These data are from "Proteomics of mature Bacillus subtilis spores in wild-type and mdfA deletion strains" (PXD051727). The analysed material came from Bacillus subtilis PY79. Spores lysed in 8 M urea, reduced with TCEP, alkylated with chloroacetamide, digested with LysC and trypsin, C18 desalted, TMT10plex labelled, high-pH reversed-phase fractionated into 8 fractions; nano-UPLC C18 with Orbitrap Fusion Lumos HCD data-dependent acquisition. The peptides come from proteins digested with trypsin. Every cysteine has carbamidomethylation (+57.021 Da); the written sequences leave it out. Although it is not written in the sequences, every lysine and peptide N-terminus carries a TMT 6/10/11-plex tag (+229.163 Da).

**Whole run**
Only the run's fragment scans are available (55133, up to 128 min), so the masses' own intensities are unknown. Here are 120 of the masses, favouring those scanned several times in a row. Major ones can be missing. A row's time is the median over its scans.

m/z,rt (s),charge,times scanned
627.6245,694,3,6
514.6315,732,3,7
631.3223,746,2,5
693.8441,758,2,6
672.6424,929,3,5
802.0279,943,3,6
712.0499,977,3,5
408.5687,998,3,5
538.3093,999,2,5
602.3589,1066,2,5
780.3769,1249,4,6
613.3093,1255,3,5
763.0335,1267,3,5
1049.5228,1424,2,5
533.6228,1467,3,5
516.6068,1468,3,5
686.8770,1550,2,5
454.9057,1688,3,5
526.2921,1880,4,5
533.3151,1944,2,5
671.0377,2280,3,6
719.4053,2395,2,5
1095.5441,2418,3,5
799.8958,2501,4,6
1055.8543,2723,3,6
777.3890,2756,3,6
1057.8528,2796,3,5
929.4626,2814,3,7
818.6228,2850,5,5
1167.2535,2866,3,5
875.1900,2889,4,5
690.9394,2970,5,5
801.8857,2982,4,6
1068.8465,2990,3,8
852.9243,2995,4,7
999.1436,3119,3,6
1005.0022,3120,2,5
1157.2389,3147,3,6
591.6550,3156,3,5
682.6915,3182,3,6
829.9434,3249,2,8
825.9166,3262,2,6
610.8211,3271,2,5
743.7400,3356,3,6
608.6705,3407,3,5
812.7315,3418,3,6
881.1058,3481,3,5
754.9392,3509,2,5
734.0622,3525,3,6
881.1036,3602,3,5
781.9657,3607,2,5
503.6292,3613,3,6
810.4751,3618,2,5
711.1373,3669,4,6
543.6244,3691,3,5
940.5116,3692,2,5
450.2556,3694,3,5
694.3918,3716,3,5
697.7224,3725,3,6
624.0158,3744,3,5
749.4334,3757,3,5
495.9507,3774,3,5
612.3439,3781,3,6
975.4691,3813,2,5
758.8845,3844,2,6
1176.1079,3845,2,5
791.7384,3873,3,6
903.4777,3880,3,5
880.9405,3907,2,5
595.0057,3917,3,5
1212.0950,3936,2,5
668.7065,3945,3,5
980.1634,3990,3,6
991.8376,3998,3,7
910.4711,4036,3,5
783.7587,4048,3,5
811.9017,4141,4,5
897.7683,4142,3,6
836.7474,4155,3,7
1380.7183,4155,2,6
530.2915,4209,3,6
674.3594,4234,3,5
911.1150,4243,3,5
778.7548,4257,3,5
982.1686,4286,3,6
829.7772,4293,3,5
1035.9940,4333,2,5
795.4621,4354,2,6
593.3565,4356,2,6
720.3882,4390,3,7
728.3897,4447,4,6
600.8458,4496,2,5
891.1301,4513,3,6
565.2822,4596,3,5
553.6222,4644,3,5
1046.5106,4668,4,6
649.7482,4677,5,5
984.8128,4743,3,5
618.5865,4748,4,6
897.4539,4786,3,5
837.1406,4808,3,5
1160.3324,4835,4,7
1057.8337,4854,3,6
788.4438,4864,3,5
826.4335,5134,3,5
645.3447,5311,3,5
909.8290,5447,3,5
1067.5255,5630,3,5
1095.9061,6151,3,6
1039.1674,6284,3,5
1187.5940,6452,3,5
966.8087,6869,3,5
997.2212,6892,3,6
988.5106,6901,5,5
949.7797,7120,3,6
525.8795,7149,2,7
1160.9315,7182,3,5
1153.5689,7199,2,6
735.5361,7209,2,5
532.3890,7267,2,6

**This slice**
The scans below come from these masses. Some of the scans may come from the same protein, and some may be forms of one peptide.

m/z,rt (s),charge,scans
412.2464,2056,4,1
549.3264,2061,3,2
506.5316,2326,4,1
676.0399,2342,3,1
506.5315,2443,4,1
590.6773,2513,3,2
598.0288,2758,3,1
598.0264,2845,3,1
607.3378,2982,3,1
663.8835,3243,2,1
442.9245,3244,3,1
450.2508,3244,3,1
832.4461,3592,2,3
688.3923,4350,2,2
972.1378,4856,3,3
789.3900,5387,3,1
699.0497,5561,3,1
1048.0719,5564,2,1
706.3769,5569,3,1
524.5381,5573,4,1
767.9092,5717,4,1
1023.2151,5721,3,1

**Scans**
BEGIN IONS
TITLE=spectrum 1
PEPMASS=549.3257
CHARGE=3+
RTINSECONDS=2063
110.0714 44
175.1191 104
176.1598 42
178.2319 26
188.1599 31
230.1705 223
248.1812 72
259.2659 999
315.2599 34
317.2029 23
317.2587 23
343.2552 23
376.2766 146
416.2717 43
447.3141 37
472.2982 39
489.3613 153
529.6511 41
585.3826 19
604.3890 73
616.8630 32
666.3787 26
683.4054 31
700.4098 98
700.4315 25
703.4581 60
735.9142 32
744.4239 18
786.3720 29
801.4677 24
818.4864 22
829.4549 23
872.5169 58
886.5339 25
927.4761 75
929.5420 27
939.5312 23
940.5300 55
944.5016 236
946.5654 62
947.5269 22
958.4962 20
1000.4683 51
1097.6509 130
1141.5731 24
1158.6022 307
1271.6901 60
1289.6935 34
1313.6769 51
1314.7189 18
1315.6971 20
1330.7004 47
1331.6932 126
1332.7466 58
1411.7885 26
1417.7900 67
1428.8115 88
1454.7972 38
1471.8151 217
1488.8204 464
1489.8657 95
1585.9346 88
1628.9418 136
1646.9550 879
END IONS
First choice: LELDEEKRR (confidence 90%)
From: Spore photoproduct lyase (splB, P37956)
Labelled peaks:
175.12: y1
230.17: whole tag
315.26: a1
343.26: b1
472.30: b2
585.38: b3
700.41: b4
829.45: b5
929.54: y5-NH3
946.57: y5
958.50: b6

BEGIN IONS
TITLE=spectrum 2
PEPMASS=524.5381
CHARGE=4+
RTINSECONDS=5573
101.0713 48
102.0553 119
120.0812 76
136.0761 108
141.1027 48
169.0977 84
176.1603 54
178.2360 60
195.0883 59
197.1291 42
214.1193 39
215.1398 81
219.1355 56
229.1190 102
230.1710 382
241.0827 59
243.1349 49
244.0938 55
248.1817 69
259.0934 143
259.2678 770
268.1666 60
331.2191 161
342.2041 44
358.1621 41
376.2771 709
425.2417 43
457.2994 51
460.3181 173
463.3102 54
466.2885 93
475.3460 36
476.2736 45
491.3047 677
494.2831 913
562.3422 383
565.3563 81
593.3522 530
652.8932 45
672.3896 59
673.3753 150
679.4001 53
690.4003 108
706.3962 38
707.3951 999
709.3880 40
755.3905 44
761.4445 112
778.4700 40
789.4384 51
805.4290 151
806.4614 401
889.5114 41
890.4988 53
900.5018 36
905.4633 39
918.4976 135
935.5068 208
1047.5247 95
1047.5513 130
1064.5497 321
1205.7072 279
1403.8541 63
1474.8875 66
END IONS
First choice: TYVNVEEILDQADK (confidence 99%)
From: Spore photoproduct lyase (splB, P37956)
Labelled peaks:
101.07: imm Q
102.06: imm E
136.08: imm Y
214.12: internal VN
215.14: internal EI-CO
229.12: internal VE
230.17: whole tag
241.08: internal EE-H2O
243.13: internal EI
244.09: internal DQ
259.09: internal EE
331.22: b1
342.20: internal ILD
358.16: internal VEE
376.28: y1
466.29: a2
476.27: b2-H2O
491.30: y2
494.28: b2
562.34: y3
565.36: a3
593.35: b3
672.39: y4-H2O
673.38: y4-NH3
679.40: a4
690.40: y4
707.40: b4
778.47: a5
789.44: b5-NH3
805.43: y5
806.46: b5
900.50: y6-H2O
935.51: b6
1047.52: b7-NH3
1064.55: b7

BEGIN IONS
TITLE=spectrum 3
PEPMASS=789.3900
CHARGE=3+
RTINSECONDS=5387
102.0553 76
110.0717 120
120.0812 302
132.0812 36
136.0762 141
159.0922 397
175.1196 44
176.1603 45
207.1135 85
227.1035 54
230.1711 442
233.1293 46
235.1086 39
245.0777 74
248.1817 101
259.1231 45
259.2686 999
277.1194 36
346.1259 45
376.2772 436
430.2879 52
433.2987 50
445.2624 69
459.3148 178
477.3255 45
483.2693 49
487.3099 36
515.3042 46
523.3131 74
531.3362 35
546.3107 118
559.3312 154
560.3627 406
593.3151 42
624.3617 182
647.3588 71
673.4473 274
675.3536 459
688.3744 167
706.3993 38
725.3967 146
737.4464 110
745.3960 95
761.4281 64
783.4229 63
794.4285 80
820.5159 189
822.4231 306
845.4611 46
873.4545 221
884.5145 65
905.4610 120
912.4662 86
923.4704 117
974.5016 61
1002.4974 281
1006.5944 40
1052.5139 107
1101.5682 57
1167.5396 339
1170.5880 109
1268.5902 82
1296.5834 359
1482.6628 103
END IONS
First choice: GSATEFTEDEWFITM[Oxidation]K (confidence 99%)
From: Intracellular exo-alpha-L-arabinofuranosidase 2 (abf2, P94552)
Labelled peaks:
102.06: imm E
120.08: imm F
159.09: imm W
230.17: whole tag
346.13: internal TED
376.28: y1
445.26: b3
459.31: y2-CH4SO
523.31: y2
546.31: b4
560.36: y3-CH4SO
624.36: y3
647.36: a5
673.45: y4-CH4SO
675.35: b5
737.45: y4
794.43: a6
820.52: y5-CH4SO
822.42: b6
884.51: y5
905.46: b7-H2O
923.47: b7
1006.59: y6-CH4SO
1052.51: b8
1167.54: b9
1268.59: a10
1296.58: b10
1482.66: b11

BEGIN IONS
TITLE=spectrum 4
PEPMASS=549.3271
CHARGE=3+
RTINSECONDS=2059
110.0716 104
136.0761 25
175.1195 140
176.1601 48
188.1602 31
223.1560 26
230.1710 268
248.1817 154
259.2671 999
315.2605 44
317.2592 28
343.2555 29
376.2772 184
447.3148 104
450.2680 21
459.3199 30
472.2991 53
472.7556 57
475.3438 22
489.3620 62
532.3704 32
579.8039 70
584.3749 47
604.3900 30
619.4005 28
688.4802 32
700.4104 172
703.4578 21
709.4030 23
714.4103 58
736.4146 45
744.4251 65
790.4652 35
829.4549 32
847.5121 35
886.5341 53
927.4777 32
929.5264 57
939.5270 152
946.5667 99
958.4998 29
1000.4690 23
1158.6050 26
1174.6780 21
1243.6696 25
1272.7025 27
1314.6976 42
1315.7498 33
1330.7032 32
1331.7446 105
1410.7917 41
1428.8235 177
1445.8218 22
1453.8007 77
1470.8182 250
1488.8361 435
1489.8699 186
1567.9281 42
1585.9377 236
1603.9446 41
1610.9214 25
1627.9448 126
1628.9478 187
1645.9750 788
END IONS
The same precursor as scan 1 and at about the same time. The peaks in common include scan 1's b1, b2, b4, b5, b6, y1 and y5.
First choice: LELDEEKRR (confidence 90%)
From: Spore photoproduct lyase (splB, P37956)
Labelled peaks:
175.12: y1
230.17: whole tag
315.26: a1
343.26: b1
472.30: b2
688.48: y3
700.41: b4
829.45: b5
946.57: y5
958.50: b6
1174.68: y7
1315.75: b7
1645.98: p

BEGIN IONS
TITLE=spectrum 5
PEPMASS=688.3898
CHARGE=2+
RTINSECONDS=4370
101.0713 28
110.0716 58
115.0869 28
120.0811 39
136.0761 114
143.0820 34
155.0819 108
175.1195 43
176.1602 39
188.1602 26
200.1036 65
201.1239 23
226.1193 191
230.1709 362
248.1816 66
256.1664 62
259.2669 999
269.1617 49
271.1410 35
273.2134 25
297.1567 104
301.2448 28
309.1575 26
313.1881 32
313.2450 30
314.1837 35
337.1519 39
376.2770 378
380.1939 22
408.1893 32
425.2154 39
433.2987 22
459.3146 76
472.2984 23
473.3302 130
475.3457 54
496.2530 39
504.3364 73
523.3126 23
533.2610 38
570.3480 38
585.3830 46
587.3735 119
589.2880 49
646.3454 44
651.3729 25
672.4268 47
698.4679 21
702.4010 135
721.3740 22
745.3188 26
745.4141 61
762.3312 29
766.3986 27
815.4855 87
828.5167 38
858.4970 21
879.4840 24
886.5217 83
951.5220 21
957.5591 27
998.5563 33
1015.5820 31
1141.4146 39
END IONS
First choice: not identified

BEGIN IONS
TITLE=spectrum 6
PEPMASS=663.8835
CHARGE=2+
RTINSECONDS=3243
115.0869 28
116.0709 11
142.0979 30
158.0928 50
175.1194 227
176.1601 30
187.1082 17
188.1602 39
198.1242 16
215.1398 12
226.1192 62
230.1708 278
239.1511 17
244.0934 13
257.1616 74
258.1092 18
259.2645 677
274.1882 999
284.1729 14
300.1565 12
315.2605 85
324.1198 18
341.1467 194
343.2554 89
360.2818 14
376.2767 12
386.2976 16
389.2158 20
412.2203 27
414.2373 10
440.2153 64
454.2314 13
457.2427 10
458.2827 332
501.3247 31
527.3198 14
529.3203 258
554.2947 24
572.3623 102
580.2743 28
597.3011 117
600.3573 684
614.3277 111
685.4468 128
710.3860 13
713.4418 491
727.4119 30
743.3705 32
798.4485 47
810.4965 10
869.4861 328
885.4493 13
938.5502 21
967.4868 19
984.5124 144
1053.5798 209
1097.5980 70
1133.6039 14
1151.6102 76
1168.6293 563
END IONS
First choice: LDAALPQDVR (confidence 99%)
From: Spore photoproduct lyase (splB, P37956)
Labelled peaks:
158.09: y1-NH3
175.12: y1
198.12: internal PQ-CO
226.12: internal PQ
230.17: whole tag
244.09: internal QD
257.16: y2-NH3
258.11: internal DAA
274.19: y2
315.26: a1
341.15: internal PQD
343.26: b1
389.22: y3
440.22: internal PQDV
454.23: internal LPQD
458.28: b2
501.32: a3
529.32: b3
572.36: a4
597.30: y5-NH3
600.36: b4
614.33: y5
685.45: a5
710.39: y6-NH3
713.44: b5
727.41: y6
798.45: y7
810.50: b6
869.49: y8
938.55: b7
967.49: y9-NH3
984.51: y9
1053.58: b8

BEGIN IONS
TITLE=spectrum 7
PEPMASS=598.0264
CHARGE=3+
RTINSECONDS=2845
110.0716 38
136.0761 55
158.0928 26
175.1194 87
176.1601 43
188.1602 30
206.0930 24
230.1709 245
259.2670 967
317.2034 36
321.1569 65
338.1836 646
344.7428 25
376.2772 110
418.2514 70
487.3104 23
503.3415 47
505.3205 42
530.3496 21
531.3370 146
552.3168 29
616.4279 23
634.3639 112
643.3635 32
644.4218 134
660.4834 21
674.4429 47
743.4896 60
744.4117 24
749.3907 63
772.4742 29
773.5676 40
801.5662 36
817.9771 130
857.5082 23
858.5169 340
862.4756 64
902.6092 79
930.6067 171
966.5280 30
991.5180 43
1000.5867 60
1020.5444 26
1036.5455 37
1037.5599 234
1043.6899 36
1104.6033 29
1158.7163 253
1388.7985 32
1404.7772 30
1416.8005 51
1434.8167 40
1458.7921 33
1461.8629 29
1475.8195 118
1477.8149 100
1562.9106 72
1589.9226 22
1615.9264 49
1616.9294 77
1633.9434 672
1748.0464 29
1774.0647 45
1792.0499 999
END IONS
First choice: TKLELDEEK (confidence 99%)
From: Spore photoproduct lyase (splB, P37956)
Labelled peaks:
230.17: whole tag
344.74: b2++
376.28: y1
487.31: y2-H2O
505.32: y2
634.36: y3
660.48: a2
749.39: y4
773.57: a3
801.57: b3
862.48: y5
902.61: a4
930.61: b4
991.52: y6
1043.69: b5
1104.60: y7
1158.72: b6
1416.80: b8
1461.86: y8
Probable co-eluting peptide: STIIVDYR, charge 2, m/z 598.35; its peaks: y1 175.12, y2 338.18, b2 418.25, b3 531.34, b4 644.42, b5 743.49, b6 858.52

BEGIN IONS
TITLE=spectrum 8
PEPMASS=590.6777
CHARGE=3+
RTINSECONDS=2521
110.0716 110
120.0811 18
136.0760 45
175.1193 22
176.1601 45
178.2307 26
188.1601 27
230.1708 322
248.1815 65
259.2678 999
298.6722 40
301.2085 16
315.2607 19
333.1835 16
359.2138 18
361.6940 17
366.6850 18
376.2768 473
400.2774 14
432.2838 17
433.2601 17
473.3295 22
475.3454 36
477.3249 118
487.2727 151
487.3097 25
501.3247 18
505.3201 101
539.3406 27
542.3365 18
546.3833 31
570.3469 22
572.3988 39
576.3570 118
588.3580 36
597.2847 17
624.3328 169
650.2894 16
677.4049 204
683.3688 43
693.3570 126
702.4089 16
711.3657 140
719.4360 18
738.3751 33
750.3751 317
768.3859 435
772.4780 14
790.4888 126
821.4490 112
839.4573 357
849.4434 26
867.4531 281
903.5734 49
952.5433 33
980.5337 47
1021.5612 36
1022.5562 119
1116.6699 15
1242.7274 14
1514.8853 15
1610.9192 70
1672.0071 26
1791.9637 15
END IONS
First choice: AADHSGVILTAEK (confidence 99%)
From: Intracellular exo-alpha-L-arabinofuranosidase 2 (abf2, P94552)
Labelled peaks:
110.07: imm H
230.17: whole tag
301.21: b1
376.28: y1
487.27: b3
487.31: y2-H2O
505.32: y2
576.36: y3
624.33: b4
677.40: y4
683.37: a5
693.36: b5-H2O
711.37: b5
750.38: b6-H2O
768.39: b6
772.48: y5-H2O
790.49: y5
839.46: a7
849.44: b7-H2O
867.45: b7
903.57: y6
952.54: a8
980.53: b8

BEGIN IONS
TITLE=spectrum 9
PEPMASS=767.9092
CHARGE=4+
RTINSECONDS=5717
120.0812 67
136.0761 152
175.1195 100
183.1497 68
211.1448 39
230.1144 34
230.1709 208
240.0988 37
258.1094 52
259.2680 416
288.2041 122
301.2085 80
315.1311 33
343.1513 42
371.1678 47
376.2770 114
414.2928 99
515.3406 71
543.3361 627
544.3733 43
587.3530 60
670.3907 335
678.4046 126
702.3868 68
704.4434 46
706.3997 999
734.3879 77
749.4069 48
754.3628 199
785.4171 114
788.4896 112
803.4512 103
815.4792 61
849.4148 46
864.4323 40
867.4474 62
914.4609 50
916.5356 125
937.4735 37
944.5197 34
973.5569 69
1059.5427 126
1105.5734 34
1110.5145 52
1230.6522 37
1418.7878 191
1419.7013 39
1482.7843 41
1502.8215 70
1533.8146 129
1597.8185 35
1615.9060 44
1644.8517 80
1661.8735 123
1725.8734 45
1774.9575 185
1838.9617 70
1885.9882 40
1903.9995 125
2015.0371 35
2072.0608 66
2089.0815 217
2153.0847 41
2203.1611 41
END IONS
First choice: ALEYPLGQELQDKFEN[Deamidated]M[Oxidation]GIEIR (confidence 99%)
From: Spore photoproduct lyase (splB, P37956)
Labelled peaks:
120.08: imm F
136.08: imm Y
175.12: y1
183.15: internal PL-CO
211.14: internal PL
230.11: internal QE-CO
230.17: whole tag
240.10: internal QE-H2O
258.11: internal QE
288.20: y2
301.21: b1
315.13: internal GQE
414.29: b2
515.34: a3
543.34: b3
587.35: y5
670.39: y6-CH4SO
678.40: a4
706.40: b4
734.39: y6
749.41: internal DKFE
785.42: y7-CH4SO
803.45: b5
849.41: y7
914.46: y8-CH4SO
916.54: b6
973.56: b7
1230.65: b9
1418.79: y10-CH4SO
1482.78: y10
1533.81: y11-CH4SO
1597.82: y11
1661.87: y12-CH4SO
1725.87: y12
1774.96: y13-CH4SO
1838.96: y13
1904.00: y14-CH4SO
2089.08: y16-CH4SO
2153.08: y16
2203.16: b15-NH3

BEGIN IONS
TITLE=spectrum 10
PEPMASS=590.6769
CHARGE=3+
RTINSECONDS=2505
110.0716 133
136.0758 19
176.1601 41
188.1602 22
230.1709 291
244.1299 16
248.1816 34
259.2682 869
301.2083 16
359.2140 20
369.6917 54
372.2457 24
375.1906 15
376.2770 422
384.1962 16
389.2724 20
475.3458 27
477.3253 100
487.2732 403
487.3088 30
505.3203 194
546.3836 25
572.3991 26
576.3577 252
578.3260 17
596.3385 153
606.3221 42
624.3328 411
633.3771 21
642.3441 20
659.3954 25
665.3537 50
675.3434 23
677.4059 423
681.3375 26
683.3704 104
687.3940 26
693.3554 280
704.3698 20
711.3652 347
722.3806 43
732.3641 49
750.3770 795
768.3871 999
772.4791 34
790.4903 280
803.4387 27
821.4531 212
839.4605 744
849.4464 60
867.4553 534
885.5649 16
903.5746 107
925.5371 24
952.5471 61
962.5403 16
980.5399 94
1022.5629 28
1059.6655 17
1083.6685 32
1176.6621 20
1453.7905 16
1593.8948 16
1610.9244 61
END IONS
Same precursor as scan 8 and at about the same time. The peaks in common include that scan's b7, b8, y1, y2, y3, y4, y5 and y6.
First choice: AADHSGVILTAEK (confidence 99%)
From: Intracellular exo-alpha-L-arabinofuranosidase 2 (abf2, P94552)
Labelled peaks:
110.07: imm H
230.17: whole tag
244.13: internal SGV
301.21: b1
372.25: b2
376.28: y1
487.27: b3
487.31: y2-H2O
505.32: y2
576.36: y3
596.34: a4
606.32: b4-H2O
624.33: b4
633.38: y10-H2O++
659.40: y4-H2O
677.41: y4
683.37: a5
693.36: b5-H2O
711.37: b5
750.38: b6-H2O
768.39: b6
772.48: y5-H2O
790.49: y5
839.46: a7
849.45: b7-H2O
867.46: b7
885.56: y6-H2O
903.57: y6
952.55: a8
980.54: b8
1059.67: y8
1176.66: b10-H2O

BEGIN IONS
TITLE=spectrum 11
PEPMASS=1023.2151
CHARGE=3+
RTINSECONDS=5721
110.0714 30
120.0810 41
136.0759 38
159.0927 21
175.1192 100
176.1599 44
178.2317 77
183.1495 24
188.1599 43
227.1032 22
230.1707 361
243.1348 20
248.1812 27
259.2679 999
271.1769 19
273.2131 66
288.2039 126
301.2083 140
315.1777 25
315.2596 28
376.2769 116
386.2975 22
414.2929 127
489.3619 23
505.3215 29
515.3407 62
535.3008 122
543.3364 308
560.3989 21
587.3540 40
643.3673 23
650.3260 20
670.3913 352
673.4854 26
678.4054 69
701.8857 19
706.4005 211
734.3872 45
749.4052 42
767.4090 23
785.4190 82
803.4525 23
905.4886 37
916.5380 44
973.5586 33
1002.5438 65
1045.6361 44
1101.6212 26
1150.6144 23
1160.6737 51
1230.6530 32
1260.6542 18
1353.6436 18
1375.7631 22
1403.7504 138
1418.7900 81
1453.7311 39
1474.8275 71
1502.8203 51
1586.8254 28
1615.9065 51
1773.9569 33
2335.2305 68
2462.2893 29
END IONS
Compared with scan 9, the neutral mass is about 0.98 Da lighter. Recurring here: that scan's b5, b6, b7, b9, y1, y2, y5 and y6.
First choice: ALEYPLGQELQDKFENM[Oxidation]GIEIR (confidence 99%)
From: Spore photoproduct lyase (splB, P37956)
Labelled peaks:
120.08: imm F
136.08: imm Y
175.12: y1
230.17: whole tag
271.18: y2-NH3
273.21: a1
288.20: y2
301.21: b1
386.30: a2
414.29: b2
515.34: a3
543.34: b3
587.35: y5
670.39: y6-CH4SO
678.41: a4
706.40: b4
734.39: y6
749.41: internal DKFE
803.45: b5
916.54: b6
973.56: b7
1101.62: b8
1230.65: b9
1260.65: b18-H2O++
1586.83: b12

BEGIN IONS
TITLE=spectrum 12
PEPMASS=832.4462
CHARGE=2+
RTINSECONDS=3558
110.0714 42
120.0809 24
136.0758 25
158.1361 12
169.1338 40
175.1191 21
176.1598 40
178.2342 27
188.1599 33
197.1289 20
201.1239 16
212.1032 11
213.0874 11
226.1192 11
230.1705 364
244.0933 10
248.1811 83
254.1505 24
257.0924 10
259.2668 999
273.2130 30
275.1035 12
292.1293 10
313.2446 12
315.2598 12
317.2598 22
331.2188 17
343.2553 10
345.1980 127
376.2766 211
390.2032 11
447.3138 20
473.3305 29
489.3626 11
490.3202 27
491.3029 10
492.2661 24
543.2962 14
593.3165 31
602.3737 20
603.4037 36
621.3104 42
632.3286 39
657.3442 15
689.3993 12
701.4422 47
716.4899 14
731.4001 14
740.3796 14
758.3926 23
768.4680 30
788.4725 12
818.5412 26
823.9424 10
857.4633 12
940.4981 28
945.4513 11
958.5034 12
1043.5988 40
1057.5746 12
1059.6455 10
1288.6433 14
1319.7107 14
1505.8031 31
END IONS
First choice: N[Deamidated]FEPGTSPLDK (confidence 99%)
From: Spore photoproduct lyase (splB, P37956)
Labelled peaks:
120.08: imm F
230.17: whole tag
345.20: b1
376.28: y1
491.30: y2
492.27: b2
593.32: a3
621.31: b3
701.44: y4
788.47: y5
823.94: p-NH3++
945.45: b7-H2O
1043.60: y8
1288.64: b10
1319.71: y10

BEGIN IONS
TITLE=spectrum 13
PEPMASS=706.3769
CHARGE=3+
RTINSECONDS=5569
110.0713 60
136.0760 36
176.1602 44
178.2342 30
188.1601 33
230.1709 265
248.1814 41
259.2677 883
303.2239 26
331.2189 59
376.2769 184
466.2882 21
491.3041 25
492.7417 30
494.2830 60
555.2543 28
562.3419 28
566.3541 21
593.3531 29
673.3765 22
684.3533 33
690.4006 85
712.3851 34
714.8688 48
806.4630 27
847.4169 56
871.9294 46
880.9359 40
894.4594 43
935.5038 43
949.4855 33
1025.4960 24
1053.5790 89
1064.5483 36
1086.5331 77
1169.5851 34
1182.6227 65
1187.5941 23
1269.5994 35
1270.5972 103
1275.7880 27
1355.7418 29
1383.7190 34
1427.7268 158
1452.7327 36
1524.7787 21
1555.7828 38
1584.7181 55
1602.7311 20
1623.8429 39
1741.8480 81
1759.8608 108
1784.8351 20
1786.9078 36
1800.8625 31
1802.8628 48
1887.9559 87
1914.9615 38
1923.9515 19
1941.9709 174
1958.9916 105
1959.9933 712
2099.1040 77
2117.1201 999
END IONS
Compared with scan 2, this peptide measures about 21.99 Da heavier. Shared peaks include scan 2's b3, b5, b6, b7, y1, y2, y3 and y4.
First choice: TYVNVEEILDQADK with a sodium ion in place of a proton (+21.982 Da); the site is not settled (confidence 90%)
From: Spore photoproduct lyase (splB, P37956)
Labelled peaks:
136.08: imm Y
230.17: whole tag
303.22: a1
331.22: b1
376.28: y1
466.29: a2
491.30: y2
494.28: b2
562.34: y3
593.35: b3
673.38: y4-NH3
690.40: y4
806.46: b5
935.50: b6
1053.58: y7
1064.55: b7
1182.62: y8
1427.73: b10
1524.78: y11
1555.78: b11
1623.84: y12
1741.85: b13
1786.91: y13
2117.12: p

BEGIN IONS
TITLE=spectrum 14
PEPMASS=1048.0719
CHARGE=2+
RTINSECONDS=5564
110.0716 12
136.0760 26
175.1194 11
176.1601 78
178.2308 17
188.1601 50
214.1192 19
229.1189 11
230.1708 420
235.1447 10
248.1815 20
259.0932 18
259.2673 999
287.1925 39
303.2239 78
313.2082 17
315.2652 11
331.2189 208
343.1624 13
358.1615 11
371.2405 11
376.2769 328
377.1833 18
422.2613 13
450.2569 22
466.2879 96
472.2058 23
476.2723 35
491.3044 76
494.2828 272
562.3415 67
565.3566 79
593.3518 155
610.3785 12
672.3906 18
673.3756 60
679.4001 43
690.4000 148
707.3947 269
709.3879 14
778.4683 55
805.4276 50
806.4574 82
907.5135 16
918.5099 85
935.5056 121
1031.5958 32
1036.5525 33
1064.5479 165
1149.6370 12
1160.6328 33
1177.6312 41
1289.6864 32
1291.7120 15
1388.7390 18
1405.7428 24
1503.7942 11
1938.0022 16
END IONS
Same neutral mass as scan 2, in a different charge state and at about the same time. The peaks in common include that scan's b5, b6, b7, y1, y2, y3, y4 and y5.
First choice: TYVNVEEILDQADK (confidence 99%)
From: Spore photoproduct lyase (splB, P37956)
Labelled peaks:
136.08: imm Y
214.12: internal VN
229.12: internal VE
230.17: whole tag
259.09: internal EE
303.22: a1
331.22: b1
343.16: internal NVE
358.16: internal VEE
376.28: y1
377.18: internal YVN
466.29: a2
472.21: internal NVEE
476.27: b2-H2O
491.30: y2
494.28: b2
562.34: y3
565.36: a3
593.35: b3
672.39: y4-H2O
673.38: y4-NH3
679.40: a4
690.40: y4
707.39: b4
778.47: a5
805.43: y5
806.46: b5
907.51: a6
918.51: y6
935.51: b6
1031.60: y7
1036.55: a7
1064.55: b7
1149.64: a8
1160.63: y8
1177.63: b8
1289.69: y9
1388.74: y10
1405.74: b10

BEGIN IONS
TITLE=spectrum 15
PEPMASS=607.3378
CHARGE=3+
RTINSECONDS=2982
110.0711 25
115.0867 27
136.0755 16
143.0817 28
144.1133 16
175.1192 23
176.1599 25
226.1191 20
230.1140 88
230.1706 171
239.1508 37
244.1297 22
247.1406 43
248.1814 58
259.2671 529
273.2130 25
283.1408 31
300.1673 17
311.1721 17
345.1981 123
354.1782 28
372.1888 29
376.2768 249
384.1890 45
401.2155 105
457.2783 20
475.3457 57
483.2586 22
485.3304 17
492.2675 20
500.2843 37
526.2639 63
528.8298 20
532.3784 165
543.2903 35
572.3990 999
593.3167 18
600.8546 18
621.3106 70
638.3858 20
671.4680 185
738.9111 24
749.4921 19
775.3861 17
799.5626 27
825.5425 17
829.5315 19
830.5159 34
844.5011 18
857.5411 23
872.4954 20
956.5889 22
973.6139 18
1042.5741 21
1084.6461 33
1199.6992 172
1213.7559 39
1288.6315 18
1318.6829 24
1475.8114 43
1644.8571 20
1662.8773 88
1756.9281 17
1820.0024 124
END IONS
Against scan 12, this peptide measures about 156.11 Da heavier. Recurring here: scan 12's b1, b2, b3 and b10. Moved by the same mass: scan 12's y1 to 532.38 (y2 here), y4 to 857.54 (y5 here), y8 to 1199.70 (y9 here), y10 to 1475.81 (y11 here).
First choice: N[Deamidated]FEPGTSPLDKR (confidence 99%)
From: Spore photoproduct lyase (splB, P37956)
Labelled peaks:
175.12: y1
230.17: whole tag
345.20: b1
492.27: b2
532.38: y2
593.32: a3
621.31: b3
775.39: b5
857.54: y5
1199.70: y9
1288.63: b10
1475.81: y11
1820.00: p

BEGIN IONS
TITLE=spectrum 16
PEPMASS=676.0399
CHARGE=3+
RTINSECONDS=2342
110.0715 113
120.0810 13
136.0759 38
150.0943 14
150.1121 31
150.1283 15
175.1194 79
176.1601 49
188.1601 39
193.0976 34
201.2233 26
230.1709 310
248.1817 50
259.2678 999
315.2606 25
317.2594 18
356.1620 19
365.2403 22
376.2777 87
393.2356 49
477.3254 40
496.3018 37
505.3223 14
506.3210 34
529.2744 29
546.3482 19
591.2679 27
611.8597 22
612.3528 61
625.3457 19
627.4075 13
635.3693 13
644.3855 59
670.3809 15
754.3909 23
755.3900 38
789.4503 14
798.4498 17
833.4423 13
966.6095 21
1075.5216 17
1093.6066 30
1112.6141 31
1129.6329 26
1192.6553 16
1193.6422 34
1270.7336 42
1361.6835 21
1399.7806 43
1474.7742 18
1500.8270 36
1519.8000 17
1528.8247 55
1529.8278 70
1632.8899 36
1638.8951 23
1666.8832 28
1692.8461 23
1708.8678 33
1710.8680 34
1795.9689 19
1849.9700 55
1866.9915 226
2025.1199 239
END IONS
First choice: YIYQKDEEHALR isolated at M+3 (confidence 75%) or YIYQ[Deamidated]KDEEHALR isolated at M+2 (confidence 10%)
Deamidation and a 13C precursor both add about 1 Da.
From: Spore photoproduct lyase (splB, P37956)
Labelled peaks (best match):
110.07: imm H
136.08: imm Y
175.12: y1
230.17: whole tag
365.24: a1
393.24: b1
496.30: y4
506.32: b2
625.35: y5
635.37: b6++
754.39: y6
755.39: y6 isotope

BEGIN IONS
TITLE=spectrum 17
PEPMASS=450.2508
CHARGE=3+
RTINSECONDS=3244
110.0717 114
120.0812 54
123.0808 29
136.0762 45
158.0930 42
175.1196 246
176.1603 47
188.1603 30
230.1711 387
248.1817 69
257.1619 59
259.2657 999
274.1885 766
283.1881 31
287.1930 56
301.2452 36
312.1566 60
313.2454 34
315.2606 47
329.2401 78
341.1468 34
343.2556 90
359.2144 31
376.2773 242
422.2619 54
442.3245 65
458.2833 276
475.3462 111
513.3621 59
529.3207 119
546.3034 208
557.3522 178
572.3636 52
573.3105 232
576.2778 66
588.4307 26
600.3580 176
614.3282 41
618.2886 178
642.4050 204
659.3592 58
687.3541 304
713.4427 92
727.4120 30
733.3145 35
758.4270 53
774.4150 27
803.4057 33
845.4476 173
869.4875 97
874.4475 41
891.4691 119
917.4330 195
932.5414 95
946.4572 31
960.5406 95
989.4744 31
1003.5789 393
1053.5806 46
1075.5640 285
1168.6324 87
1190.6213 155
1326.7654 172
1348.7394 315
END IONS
Relative to scan 6, this peptide measures about 21.98 Da heavier. The peaks in common include that scan's b1, b2, b3, b4, b5, y1 and y2. Shifted by that mass: that scan's b8 to 1075.56, y8 to 891.47.
First choice: LDAALPQDVR with a sodium ion in place of a proton (+21.982 Da) (unlocalised) (confidence 90%)
From: Spore photoproduct lyase (splB, P37956)
Labelled peaks:
158.09: y1-NH3
175.12: y1
230.17: whole tag
257.16: y2-NH3
274.19: y2
315.26: a1
343.26: b1
458.28: b2
529.32: b3
572.36: a4
600.36: b4
713.44: b5
803.41: y7-NH3
874.45: y8-NH3
891.47: y8
989.47: y9-NH3
1075.56: b8
1348.74: p

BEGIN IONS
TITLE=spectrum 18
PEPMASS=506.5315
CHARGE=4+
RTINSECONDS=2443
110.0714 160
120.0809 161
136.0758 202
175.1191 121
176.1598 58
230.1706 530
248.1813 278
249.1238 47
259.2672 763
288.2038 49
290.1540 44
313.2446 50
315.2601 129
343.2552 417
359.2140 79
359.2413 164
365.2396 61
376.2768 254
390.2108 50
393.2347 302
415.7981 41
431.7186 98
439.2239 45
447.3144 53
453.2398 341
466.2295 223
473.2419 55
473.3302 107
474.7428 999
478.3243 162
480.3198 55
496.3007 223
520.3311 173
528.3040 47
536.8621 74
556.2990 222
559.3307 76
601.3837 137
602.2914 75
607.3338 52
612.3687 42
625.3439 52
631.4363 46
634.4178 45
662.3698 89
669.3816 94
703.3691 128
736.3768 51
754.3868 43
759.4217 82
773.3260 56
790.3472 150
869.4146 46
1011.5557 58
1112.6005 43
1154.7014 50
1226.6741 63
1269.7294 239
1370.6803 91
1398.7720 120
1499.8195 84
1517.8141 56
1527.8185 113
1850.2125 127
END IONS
First choice: YIYQKDEEHALR (confidence 98%)
From: Spore photoproduct lyase (splB, P37956)
Labelled peaks:
110.07: imm H
136.08: imm Y
175.12: y1
230.17: whole tag
288.20: y2
359.24: y3
365.24: a1
393.23: b1
478.32: a2
496.30: y4
607.33: y5-H2O
625.34: y5
669.38: b3
736.38: y6-H2O
754.39: y6
869.41: y7
1154.70: b5
1226.67: y8
1269.73: b6
1398.77: b7
1499.82: a8
1527.82: b8

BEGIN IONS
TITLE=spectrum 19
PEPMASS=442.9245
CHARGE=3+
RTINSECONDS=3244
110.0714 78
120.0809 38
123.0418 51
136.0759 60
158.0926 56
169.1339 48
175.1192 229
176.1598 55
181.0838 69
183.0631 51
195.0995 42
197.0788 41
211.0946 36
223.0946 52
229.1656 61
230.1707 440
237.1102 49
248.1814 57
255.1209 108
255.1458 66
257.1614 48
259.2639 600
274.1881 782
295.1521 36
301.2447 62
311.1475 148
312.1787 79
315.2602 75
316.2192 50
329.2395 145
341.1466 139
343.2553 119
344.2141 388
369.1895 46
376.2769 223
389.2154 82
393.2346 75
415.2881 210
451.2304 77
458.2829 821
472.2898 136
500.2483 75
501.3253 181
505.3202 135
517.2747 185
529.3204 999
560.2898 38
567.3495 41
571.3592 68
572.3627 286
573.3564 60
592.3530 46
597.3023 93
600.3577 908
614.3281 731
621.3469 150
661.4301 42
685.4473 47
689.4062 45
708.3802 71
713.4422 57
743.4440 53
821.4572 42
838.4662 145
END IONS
The same neutral mass as scan 6, at another charge and at about the same time. The peaks in common include that scan's b2, b3, b4, b5, y1, y2, y3 and y5.
First choice: LDAALPQDVR (confidence 99%)
From: Spore photoproduct lyase (splB, P37956)
Labelled peaks:
158.09: y1-NH3
175.12: y1
230.17: whole tag
257.16: y2-NH3
274.19: y2
315.26: a1
341.15: internal PQD
343.26: b1
389.22: y3
458.28: b2
500.25: y4-NH3
501.33: a3
517.27: y4
529.32: b3
572.36: a4
597.30: y5-NH3
600.36: b4
614.33: y5
685.45: a5
713.44: b5

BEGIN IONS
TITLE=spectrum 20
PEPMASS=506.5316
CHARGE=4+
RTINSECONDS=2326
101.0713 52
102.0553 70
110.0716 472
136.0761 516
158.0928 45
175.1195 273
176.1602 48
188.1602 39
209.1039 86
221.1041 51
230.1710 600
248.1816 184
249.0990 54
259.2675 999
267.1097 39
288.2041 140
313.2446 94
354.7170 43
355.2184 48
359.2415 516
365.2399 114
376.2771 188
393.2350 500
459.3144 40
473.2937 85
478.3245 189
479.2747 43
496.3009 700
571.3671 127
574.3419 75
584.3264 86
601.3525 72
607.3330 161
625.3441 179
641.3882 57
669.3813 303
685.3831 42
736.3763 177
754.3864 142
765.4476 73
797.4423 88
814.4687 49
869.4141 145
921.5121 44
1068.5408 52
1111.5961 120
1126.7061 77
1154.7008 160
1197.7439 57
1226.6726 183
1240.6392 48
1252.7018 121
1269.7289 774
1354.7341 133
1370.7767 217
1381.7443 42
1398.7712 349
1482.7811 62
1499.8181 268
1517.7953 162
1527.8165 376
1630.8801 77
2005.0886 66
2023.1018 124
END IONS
The same precursor as scan 18, but 2 min earlier. The peaks in common include scan 18's y1, y2, y3, y4, y5, y6, y7 and y8.
First choice: YIYQKDEEHALR (confidence 99%)
From: Spore photoproduct lyase (splB, P37956)
Labelled peaks:
101.07: imm Q
102.06: imm E
110.07: imm H
136.08: imm Y
158.09: y1-NH3
175.12: y1
209.10: internal HA
230.17: whole tag
249.10: internal EH-H2O
267.11: internal EH
288.20: y2
359.24: y3
365.24: a1
393.24: b1
473.29: internal KD
478.32: a2
479.27: y4-NH3
496.30: y4
601.35: internal QKD
607.33: y5-H2O
625.34: y5
641.39: a3
669.38: b3
736.38: y6-H2O
754.39: y6
797.44: b4
869.41: y7
1126.71: a5
1154.70: b5
1226.67: y8
1252.70: b6-NH3
1269.73: b6
1354.73: y9
1370.78: a7
1381.74: b7-NH3
1398.77: b7
1499.82: a8
1517.80: y10
1527.82: b8
1630.88: y11
2023.10: p

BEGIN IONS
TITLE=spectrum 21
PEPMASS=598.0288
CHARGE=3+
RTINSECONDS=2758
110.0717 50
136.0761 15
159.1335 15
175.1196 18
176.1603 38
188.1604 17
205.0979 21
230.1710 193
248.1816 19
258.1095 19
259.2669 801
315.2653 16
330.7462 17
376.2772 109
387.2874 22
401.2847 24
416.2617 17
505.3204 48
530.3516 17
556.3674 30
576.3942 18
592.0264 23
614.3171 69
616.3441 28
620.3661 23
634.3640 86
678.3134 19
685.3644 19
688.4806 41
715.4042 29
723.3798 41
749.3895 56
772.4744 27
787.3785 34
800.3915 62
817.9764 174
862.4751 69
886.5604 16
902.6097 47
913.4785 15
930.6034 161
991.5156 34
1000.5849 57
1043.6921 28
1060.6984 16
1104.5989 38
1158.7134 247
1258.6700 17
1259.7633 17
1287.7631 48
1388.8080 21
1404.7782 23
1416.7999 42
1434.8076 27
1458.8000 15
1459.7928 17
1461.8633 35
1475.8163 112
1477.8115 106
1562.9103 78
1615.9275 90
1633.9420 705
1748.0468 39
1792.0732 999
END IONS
The same precursor as scan 7. The peaks in common include that scan's y1, y2, y3, y4, y5, y6, y7 and y8.
First choice: TKLELDEEK (confidence 99%)
From: Spore photoproduct lyase (splB, P37956)
Labelled peaks:
230.17: whole tag
376.28: y1
401.28: b3++
505.32: y2
592.03: p-H2O+++
634.36: y3
688.48: b2
749.39: y4
862.48: y5
902.61: a4
930.60: b4
991.52: y6
1043.69: b5
1104.60: y7
1158.71: b6
1259.76: a7
1287.76: b7
1388.81: a8
1416.80: b8
1461.86: y8
1792.07: p

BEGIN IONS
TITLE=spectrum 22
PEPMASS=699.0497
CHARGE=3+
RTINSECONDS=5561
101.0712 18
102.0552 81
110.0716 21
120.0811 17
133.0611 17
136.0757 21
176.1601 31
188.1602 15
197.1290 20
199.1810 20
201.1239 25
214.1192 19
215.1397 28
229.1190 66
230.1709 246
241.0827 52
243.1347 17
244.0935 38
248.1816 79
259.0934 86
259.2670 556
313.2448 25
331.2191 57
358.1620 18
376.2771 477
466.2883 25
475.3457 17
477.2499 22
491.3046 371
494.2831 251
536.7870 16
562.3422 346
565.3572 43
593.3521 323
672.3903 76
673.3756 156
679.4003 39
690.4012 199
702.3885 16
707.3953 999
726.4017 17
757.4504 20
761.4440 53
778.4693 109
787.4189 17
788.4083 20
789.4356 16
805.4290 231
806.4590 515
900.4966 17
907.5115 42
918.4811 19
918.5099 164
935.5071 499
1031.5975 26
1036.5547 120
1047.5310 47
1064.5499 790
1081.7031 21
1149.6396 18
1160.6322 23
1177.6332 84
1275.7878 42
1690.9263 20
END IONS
The same neutral mass as scan 14, at another charge and at about the same time. Recurring here: scan 14's y1, y2, y3, y4, y5, y6, y7 and y8.
First choice: TYVNVEEILDQADK (confidence 99%)
From: Spore photoproduct lyase (splB, P37956)
Labelled peaks:
101.07: imm Q
102.06: imm E
136.08: imm Y
201.12: internal VE-CO
214.12: internal VN
215.14: internal EI-CO
229.12: internal VE
230.17: whole tag
241.08: internal EE-H2O
243.13: internal EI
244.09: internal DQ
259.09: internal EE
331.22: b1
358.16: internal VEE
376.28: y1
466.29: a2
491.30: y2
494.28: b2
562.34: y3
565.36: a3
593.35: b3
672.39: y4-H2O
673.38: y4-NH3
679.40: a4
690.40: y4
707.40: b4
778.47: a5
787.42: y5-H2O
788.41: y5-NH3
789.44: b5-NH3
805.43: y5
806.46: b5
900.50: y6-H2O
907.51: a6
918.48: b6-NH3
918.51: y6
935.51: b6
1031.60: y7
1036.55: a7
1047.53: b7-NH3
1064.55: b7
1149.64: a8
1160.63: y8
1177.63: b8

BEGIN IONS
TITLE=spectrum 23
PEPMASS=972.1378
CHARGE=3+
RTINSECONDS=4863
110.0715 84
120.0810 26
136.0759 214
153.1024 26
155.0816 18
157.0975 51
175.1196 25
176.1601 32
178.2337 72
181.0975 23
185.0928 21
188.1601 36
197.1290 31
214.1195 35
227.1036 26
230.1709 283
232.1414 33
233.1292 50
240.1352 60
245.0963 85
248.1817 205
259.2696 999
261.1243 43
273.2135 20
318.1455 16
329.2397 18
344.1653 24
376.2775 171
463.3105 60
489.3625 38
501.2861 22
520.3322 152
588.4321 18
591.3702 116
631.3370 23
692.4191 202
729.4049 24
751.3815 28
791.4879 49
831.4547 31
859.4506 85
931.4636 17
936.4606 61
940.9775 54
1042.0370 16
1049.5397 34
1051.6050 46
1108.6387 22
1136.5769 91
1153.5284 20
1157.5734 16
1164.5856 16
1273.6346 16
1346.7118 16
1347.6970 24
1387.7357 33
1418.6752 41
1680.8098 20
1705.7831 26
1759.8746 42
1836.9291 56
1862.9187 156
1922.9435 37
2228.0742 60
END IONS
First choice: no confident match

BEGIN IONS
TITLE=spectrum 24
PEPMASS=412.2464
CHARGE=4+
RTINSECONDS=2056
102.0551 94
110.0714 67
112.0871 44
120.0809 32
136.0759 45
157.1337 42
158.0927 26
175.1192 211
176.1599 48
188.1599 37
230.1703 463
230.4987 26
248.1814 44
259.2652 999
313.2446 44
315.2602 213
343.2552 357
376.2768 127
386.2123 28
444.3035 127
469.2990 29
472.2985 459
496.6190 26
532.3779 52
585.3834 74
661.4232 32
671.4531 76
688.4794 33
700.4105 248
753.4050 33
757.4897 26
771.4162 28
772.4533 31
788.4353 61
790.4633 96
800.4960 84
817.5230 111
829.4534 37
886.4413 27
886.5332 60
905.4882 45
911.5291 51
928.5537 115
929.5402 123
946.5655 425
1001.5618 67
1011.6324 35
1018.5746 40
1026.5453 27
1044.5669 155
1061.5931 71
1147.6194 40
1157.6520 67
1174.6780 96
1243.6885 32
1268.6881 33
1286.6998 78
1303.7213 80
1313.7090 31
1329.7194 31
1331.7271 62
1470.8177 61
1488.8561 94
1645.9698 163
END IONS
The same neutral mass as scan 1, at another charge and at about the same time. Shared peaks include that scan's b1, b2, b3, b4, b5, y1 and y5.
First choice: LELDEEKRR (confidence 99%)
From: Spore photoproduct lyase (splB, P37956)
Labelled peaks:
102.06: imm E
112.09: imm R-NH3
158.09: y1-NH3
175.12: y1
230.17: whole tag
315.26: a1
343.26: b1
444.30: a2
472.30: b2
585.38: b3
671.45: y3-NH3
688.48: y3
700.41: b4
772.45: internal EEKR
800.50: y4-NH3
817.52: y4
829.45: b5
928.55: y5-H2O
929.54: y5-NH3
946.57: y5
1044.57: y6-NH3
1061.59: y6
1157.65: y7-NH3
1174.68: y7
1286.70: y8-NH3
1303.72: y8
1645.97: p

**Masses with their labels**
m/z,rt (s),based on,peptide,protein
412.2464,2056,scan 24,LELDEEKRR,splB
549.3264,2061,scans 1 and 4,LELDEEKRR,splB
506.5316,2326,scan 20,YIYQKDEEHALR,splB
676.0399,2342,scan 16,YIYQKDEEHALR isolated at M+3 (uncertain),splB
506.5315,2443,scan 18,YIYQKDEEHALR,splB
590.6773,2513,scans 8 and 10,AADHSGVILTAEK,abf2
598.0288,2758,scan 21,TKLELDEEK,splB
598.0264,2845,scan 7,TKLELDEEK,splB
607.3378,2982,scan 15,N[Deamidated]FEPGTSPLDKR,splB
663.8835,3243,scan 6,LDAALPQDVR,splB
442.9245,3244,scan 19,LDAALPQDVR,splB
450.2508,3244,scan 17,LDAALPQDVR with a sodium ion in place of a proton (+21.982 Da); the site is not settled,splB
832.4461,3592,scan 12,N[Deamidated]FEPGTSPLDK,splB
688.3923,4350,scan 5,unassigned,-
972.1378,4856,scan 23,unassigned,-
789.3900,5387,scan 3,GSATEFTEDEWFITM[Oxidation]K,abf2
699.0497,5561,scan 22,TYVNVEEILDQADK,splB
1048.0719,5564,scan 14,TYVNVEEILDQADK,splB
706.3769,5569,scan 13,"TYVNVEEILDQADK plus a sodium ion in place of a proton (+21.982 Da), site not determined",splB
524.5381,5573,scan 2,TYVNVEEILDQADK,splB
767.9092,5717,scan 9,ALEYPLGQELQDKFEN[Deamidated]M[Oxidation]GIEIR,splB
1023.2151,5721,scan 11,ALEYPLGQELQDKFENM[Oxidation]GIEIR,splB

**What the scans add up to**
- Scans 1, 2, 4, 6, 7, 9, 11, 12, 13, 14, 15, 16, 17, 18, 19, 20, 21, 22 and 24: 8 peptides of Spore photoproduct lyase (splB, P37956). These scans cover residues 16-37, 112-125, 205-216, 254-263, 290-300 and 311-322 of its 342 residues.
- Scans 3, 8 and 10: 2 peptides of Intracellular exo-alpha-L-arabinofuranosidase 2 (abf2, P94552). These scans cover residues 249-264 and 437-449 of its 495 residues.